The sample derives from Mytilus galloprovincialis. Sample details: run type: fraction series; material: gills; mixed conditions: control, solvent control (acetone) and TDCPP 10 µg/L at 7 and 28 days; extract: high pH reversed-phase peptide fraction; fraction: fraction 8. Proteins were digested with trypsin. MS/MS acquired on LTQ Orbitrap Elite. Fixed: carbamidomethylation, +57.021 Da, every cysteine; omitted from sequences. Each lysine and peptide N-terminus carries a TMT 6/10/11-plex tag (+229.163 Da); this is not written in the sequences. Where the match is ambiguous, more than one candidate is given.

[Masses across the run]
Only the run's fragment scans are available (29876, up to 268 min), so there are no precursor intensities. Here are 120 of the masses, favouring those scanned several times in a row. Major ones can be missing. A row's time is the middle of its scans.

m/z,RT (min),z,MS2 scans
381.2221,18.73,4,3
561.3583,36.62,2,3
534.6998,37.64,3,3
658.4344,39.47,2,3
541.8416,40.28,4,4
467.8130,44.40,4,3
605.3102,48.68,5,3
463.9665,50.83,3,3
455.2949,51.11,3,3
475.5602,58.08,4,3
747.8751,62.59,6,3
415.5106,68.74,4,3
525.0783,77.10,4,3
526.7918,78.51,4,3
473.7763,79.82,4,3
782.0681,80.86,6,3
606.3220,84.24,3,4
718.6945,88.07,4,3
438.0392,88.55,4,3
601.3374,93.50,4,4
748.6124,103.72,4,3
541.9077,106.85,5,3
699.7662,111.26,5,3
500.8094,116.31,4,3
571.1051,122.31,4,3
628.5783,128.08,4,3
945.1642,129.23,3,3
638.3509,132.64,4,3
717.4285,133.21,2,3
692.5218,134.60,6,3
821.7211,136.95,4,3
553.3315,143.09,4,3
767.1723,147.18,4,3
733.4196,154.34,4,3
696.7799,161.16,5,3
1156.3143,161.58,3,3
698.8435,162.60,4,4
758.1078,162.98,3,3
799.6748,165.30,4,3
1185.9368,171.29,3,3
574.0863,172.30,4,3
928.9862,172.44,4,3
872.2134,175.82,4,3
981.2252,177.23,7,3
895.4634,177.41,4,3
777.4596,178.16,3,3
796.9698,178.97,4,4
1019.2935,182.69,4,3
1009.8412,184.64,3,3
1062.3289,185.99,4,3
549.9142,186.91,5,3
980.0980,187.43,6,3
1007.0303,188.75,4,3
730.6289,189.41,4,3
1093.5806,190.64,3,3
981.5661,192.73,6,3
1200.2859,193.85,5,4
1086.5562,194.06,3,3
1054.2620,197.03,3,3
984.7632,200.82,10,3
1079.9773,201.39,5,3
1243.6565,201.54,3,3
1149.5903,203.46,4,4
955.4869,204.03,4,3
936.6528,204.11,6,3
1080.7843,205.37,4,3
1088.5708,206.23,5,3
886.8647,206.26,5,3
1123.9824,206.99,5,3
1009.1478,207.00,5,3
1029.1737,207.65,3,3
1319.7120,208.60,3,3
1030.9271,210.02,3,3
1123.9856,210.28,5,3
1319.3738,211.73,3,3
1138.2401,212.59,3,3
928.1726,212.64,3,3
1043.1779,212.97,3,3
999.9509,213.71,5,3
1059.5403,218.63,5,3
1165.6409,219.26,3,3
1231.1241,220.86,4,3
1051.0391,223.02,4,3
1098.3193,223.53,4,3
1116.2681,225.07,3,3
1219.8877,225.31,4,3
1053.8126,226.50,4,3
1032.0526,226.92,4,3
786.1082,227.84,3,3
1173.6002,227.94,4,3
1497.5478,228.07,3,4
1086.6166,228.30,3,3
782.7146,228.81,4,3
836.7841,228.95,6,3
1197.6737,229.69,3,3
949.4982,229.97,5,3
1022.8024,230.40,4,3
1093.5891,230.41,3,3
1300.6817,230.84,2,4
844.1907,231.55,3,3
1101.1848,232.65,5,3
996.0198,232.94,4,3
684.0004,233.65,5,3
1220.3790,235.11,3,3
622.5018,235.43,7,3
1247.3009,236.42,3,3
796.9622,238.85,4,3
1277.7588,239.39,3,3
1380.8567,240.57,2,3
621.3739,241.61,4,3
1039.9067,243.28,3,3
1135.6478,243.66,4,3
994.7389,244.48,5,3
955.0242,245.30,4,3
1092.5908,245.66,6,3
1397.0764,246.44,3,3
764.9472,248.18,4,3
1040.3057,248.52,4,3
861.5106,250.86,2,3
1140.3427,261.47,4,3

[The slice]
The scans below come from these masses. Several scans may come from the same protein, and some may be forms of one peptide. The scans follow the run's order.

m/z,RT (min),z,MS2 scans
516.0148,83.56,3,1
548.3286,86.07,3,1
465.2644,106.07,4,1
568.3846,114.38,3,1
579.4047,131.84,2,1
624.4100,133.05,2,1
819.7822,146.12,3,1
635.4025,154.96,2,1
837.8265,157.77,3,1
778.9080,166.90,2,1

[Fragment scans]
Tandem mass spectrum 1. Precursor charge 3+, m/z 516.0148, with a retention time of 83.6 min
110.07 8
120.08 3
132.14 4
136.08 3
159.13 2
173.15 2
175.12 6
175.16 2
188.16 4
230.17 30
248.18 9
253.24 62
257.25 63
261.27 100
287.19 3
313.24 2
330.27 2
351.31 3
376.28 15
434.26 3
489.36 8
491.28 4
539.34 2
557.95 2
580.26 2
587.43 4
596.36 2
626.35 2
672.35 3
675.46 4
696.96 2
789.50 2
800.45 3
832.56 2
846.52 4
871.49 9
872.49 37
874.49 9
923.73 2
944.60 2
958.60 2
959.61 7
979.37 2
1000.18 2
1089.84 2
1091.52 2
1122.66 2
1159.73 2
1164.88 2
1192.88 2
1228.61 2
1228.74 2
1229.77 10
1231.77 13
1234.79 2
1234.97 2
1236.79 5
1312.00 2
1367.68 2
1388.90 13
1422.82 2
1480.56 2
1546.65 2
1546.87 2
Identified fragments:
m/z 376.28: y(1)
m/z 489.36: y(2)
m/z 675.46: y(4)
m/z 789.50: y(5)
m/z 846.52: y(6)
m/z 959.61: y(7)
m/z 587.43: b(1)
m/z 958.60: b(5)
m/z 230.17: whole tag
Plausible peptides:
* KLGNSVLK (0.90)
Protein: Spectrin beta (MGAL_10B018928, A0A8B6F9T9)

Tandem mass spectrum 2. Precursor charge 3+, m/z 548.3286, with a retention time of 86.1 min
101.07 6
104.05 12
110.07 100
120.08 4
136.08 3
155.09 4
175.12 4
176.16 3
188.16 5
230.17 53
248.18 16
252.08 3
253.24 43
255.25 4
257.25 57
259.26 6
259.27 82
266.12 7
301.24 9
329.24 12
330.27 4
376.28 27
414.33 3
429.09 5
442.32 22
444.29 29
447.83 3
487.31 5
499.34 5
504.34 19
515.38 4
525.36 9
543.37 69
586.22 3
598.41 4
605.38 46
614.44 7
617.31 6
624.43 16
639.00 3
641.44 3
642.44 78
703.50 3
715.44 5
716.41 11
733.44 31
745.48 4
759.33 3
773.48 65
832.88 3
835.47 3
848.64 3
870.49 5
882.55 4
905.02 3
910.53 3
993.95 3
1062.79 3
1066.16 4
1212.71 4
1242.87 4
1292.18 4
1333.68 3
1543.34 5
Identified fragments:
m/z 376.28: y(1)
m/z 504.34: y(2)
m/z 605.38: y(3)
m/z 733.44: y(4)
m/z 870.49: y(5)
m/z 329.24: b(1)
m/z 442.32: b(2)
m/z 543.37: b(3)
m/z 642.44: b(4)
m/z 773.48: b(5)
m/z 487.31: y(2)-NH3
m/z 715.44: y(4)-H2O
m/z 716.41: y(4)-NH3
m/z 525.36: b(3)-H2O
m/z 624.43: b(4)-H2O
m/z 301.24: a(1)
m/z 414.33: a(2)
m/z 515.38: a(3)
m/z 614.44: a(4)
m/z 745.48: a(5)
m/z 266.12: internal-HQ
m/z 101.07: imm. Q
m/z 104.05: imm. M
m/z 110.07: imm. H
m/z 230.17: whole tag
Plausible peptides:
* VLTVMHQTQK (0.99)
Protein: Large ribosomal subunit protein uL29 (MGAL_10B068242, A0A8B6EN17)

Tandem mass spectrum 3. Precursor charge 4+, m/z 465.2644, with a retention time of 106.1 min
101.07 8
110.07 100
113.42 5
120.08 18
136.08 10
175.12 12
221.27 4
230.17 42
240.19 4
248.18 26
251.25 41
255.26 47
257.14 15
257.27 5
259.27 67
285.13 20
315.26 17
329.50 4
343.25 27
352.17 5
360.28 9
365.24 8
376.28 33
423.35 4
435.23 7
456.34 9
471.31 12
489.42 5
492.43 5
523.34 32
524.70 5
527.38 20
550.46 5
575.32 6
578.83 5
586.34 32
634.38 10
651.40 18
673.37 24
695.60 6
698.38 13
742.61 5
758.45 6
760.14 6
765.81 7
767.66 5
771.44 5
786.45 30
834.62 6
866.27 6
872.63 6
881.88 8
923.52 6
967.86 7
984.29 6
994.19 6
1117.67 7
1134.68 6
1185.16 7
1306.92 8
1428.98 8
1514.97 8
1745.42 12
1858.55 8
Identified fragments:
m/z 376.28: y(1)
m/z 523.34: y(2)
m/z 651.40: y(3)
m/z 343.25: b(1)
m/z 471.31: b(2)
m/z 586.34: b(3)
m/z 673.37: b(4)
m/z 786.45: b(5)
m/z 923.52: b(6)
m/z 634.38: y(3)-NH3
m/z 771.44: y(4)-NH3
m/z 315.26: a(1)
m/z 101.07: imm. Q
m/z 110.07: imm. H
m/z 120.08: imm. F
m/z 230.17: whole tag
Plausible peptides:
* LQDSLHFHQFK (0.99)
Protein: Spectrin beta (MGAL_10B018928, A0A8B6F9T9)

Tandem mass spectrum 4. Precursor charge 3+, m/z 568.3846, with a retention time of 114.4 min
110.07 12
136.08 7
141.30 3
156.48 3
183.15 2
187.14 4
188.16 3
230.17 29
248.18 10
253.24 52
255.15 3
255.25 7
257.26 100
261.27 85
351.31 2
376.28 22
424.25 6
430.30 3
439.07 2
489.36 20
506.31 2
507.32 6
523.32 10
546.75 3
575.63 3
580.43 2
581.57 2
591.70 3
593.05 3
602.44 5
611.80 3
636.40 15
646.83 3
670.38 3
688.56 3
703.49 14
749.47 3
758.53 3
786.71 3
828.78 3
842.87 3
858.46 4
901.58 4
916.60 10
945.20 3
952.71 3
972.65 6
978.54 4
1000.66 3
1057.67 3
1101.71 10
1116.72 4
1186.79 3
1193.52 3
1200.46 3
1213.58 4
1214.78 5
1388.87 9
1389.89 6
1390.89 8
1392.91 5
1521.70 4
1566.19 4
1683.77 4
Identified fragments:
m/z 376.28: y(1)
m/z 489.36: y(2)
m/z 602.44: y(3)
m/z 703.49: y(4)
m/z 916.60: y(7)
m/z 1116.72: y(9)
m/z 901.58: b(5)
m/z 1000.66: b(6)
m/z 1101.71: b(7)
m/z 1214.78: b(8)
m/z 972.65: a(6)
m/z 1186.79: a(8)
m/z 230.17: whole tag
Plausible peptides:
* KSLGGVTLLK (0.50)
* KSLGGVTILK (0.50)
Protein: Lysine-specific demethylase 8 (MGAL_10B018325, A0A8B6EKY0)
Looks chimeric with: HGVIPLSTYMK (3+, m/z 568.67): b(2) 424.25, y(2) 507.32, b(3) 523.32, b(4) 636.40, y(3) 670.38, y(5) 858.46

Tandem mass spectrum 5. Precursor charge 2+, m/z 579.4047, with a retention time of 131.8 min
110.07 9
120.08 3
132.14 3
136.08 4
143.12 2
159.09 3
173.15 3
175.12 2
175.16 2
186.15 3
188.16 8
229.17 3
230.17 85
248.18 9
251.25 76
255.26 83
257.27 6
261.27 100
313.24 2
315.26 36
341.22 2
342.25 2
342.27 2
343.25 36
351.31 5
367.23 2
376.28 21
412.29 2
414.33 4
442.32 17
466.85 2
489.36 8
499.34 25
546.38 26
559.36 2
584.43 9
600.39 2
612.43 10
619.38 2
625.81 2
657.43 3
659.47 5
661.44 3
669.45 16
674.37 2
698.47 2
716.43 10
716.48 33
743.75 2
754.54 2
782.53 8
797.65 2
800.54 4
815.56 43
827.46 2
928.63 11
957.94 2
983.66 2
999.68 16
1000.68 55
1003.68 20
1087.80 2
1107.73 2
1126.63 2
Identified fragments:
m/z 376.28: y(1)
m/z 489.36: y(2)
m/z 546.38: y(3)
m/z 659.47: y(4)
m/z 716.48: y(5)
m/z 815.56: y(6)
m/z 343.25: b(1)
m/z 442.32: b(2)
m/z 499.34: b(3)
m/z 612.43: b(4)
m/z 669.45: b(5)
m/z 782.53: b(6)
m/z 315.26: a(1)
m/z 414.33: a(2)
m/z 584.43: a(4)
m/z 754.54: a(6)
m/z 341.22: internal-GIGL
m/z 230.17: whole tag
Plausible peptides:
* IVGIGLK (0.99)
Protein: G8 domain-containing protein (MGAL_10B015038, A0A8B6BGH7)

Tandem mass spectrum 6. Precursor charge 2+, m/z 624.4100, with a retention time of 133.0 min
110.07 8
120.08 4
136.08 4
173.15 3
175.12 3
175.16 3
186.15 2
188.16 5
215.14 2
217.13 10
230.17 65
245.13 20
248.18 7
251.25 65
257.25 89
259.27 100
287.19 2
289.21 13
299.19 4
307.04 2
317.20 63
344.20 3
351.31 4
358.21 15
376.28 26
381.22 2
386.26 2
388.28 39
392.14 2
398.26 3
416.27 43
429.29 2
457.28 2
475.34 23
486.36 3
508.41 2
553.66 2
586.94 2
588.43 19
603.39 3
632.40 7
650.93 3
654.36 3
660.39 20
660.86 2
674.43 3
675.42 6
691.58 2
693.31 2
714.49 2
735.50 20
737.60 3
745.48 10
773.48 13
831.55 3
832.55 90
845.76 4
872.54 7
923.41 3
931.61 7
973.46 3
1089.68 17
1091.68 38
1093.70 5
Identified fragments:
m/z 376.28: y(1)
m/z 475.34: y(2)
m/z 588.43: y(3)
m/z 735.50: y(4)
m/z 832.55: y(5)
m/z 931.61: y(6)
m/z 317.20: b(1)
m/z 416.27: b(2)
m/z 660.39: b(4)
m/z 773.48: b(5)
m/z 872.54: b(6)
m/z 398.26: b(2)-H2O
m/z 289.21: a(1)
m/z 388.28: a(2)
m/z 632.40: a(4)
m/z 745.48: a(5)
m/z 217.13: internal-PF-CO
m/z 245.13: internal-PF
m/z 344.20: internal-VPF
m/z 358.21: internal-PFI
m/z 457.28: internal-VPFI
m/z 120.08: imm. F
m/z 230.17: whole tag
Plausible peptides:
* SVPFIVK (0.99)
Protein: Lysine-specific demethylase 8 (MGAL_10B018325, A0A8B6EKY0)

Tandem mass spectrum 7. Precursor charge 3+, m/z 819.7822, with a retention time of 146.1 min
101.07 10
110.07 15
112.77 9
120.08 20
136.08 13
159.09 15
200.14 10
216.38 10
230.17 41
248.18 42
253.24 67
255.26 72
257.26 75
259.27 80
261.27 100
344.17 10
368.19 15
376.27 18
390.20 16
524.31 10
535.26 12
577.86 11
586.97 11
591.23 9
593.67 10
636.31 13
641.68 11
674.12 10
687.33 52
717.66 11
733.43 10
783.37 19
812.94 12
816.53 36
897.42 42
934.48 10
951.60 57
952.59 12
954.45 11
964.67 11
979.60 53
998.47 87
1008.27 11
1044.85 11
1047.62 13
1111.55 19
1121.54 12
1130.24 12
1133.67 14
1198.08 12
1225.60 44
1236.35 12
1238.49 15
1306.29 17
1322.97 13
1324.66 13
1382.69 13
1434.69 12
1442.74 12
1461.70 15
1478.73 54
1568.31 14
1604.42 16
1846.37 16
Identified fragments:
m/z 535.26: y(4)
m/z 636.31: y(5)
m/z 783.37: y(6)
m/z 897.42: y(7)
m/z 998.47: y(8)
m/z 1111.55: y(9)
m/z 1225.60: y(10)
m/z 1324.66: y(11)
m/z 1478.73: y(13)
m/z 816.53: b(4)
m/z 979.60: b(5)
m/z 1133.67: b(7)
m/z 344.17: y(2)-NH3
m/z 1461.70: y(13)-NH3
m/z 951.60: a(5)
m/z 368.19: internal-PGVN
m/z 120.08: imm. F
m/z 136.08: imm. Y
m/z 159.09: imm. W
m/z 230.17: whole tag
Plausible peptides:
* KTAGYPGVNITNFTSSWR (0.99)
Protein: Spectrin beta (MGAL_10B018928, A0A8B6F9T9)

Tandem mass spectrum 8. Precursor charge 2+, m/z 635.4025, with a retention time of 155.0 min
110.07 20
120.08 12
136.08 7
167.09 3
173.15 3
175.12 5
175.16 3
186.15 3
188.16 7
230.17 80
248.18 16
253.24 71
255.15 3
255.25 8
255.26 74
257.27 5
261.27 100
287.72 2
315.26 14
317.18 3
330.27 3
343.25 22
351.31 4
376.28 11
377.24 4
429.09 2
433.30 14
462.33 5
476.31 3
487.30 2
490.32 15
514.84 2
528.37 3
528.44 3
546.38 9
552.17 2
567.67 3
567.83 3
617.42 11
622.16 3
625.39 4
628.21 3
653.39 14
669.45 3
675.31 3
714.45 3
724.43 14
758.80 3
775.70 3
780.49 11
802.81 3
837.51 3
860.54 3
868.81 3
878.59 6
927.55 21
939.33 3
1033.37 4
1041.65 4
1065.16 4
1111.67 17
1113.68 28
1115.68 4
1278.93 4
Identified fragments:
m/z 376.28: y(1)
m/z 433.30: y(2)
m/z 546.38: y(3)
m/z 617.42: y(4)
m/z 780.49: y(5)
m/z 927.55: y(6)
m/z 343.25: b(1)
m/z 490.32: b(2)
m/z 653.39: b(3)
m/z 724.43: b(4)
m/z 837.51: b(5)
m/z 528.37: y(3)-H2O
m/z 315.26: a(1)
m/z 462.33: a(2)
m/z 625.39: a(3)
m/z 120.08: imm. F
m/z 136.08: imm. Y
m/z 230.17: whole tag
Plausible peptides:
* LFYALGK (0.99)
Protein: Protein transport protein Sec31A (MGAL_10B003759, A0A8B6DRZ8)

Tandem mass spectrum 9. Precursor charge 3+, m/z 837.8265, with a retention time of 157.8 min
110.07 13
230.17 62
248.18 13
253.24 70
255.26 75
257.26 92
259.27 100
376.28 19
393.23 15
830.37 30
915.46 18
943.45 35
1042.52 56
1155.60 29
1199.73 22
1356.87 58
Identified fragments:
m/z 376.28: y(1)
m/z 1356.87: y(8)
m/z 393.23: b(1)
m/z 830.37: b(5)
m/z 943.45: b(6)
m/z 1042.52: b(7)
m/z 1155.60: b(8)
m/z 915.46: a(6)
m/z 230.17: whole tag
Plausible peptides:
* YYGCGLVIPNKLEGIK (0.90)
Protein: Arsenite methyltransferase (MGAL_10B025177, A0A8B6F131)

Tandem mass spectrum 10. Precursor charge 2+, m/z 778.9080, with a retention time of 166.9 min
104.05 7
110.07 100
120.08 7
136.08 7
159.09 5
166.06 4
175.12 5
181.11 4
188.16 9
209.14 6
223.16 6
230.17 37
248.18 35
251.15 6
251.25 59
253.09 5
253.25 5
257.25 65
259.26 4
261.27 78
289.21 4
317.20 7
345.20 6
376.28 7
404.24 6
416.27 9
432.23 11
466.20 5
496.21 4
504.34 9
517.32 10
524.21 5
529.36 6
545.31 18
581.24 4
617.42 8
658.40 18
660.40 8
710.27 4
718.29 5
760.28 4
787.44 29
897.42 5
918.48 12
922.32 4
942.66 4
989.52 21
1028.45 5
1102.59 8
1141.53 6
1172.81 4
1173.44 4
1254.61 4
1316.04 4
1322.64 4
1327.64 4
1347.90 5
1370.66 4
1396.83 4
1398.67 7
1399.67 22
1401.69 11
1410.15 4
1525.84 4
Identified fragments:
m/z 175.12: y(1)
m/z 897.42: y(8)
m/z 1028.45: y(9)
m/z 1141.53: y(10)
m/z 317.20: b(1)
m/z 416.27: b(2)
m/z 529.36: b(3)
m/z 660.40: b(4)
m/z 289.21: a(1)
m/z 104.05: imm. M
m/z 120.08: imm. F
m/z 159.09: imm. W
m/z 230.17: whole tag
Plausible peptides:
* SVIMWFSSGGTR (0.70)
Protein: Lysine-specific demethylase 8 (MGAL_10B018325, A0A8B6EKY0), if the peptide is right

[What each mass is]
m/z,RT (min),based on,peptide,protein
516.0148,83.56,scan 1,KLGNSVLK,Spectrin beta (A0A8B6F9T9)
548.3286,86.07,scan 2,VLTVMHQTQK,Large ribosomal subunit protein uL29 (A0A8B6EN17)
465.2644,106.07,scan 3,LQDSLHFHQFK,Spectrin beta (A0A8B6F9T9)
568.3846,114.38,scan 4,KSLGGVTLLK (I or L uncertain),Lysine-specific demethylase 8 (A0A8B6EKY0)
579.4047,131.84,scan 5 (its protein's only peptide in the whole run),IVGIGLK,G8 domain-containing protein (A0A8B6BGH7) (rests on one peptide)
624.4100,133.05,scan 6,SVPFIVK,Lysine-specific demethylase 8 (A0A8B6EKY0)
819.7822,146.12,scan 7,KTAGYPGVNITNFTSSWR,Spectrin beta (A0A8B6F9T9)
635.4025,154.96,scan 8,LFYALGK,Protein transport protein Sec31A (A0A8B6DRZ8)
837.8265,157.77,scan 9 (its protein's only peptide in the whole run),YYGCGLVIPNKLEGIK,Arsenite methyltransferase (A0A8B6F131) (rests on one peptide)
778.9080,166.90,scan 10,SVIMWFSSGGTR (uncertain),"Lysine-specific demethylase 8 (A0A8B6EKY0), if the peptide is right"

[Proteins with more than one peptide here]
- Scans 1, 3 and 7: 3 peptides of Spectrin beta (MGAL_10B018928, A0A8B6F9T9). These scans cover residues 203-220, 1225-1232 and 1582-1592 of its 2377 residues.
- Scans 4 and 6: 2 peptides of Lysine-specific demethylase 8 (MGAL_10B018325, A0A8B6EKY0). These scans cover residues 42-51 and 67-73 of its 456 residues. Scan 10 may belong here too.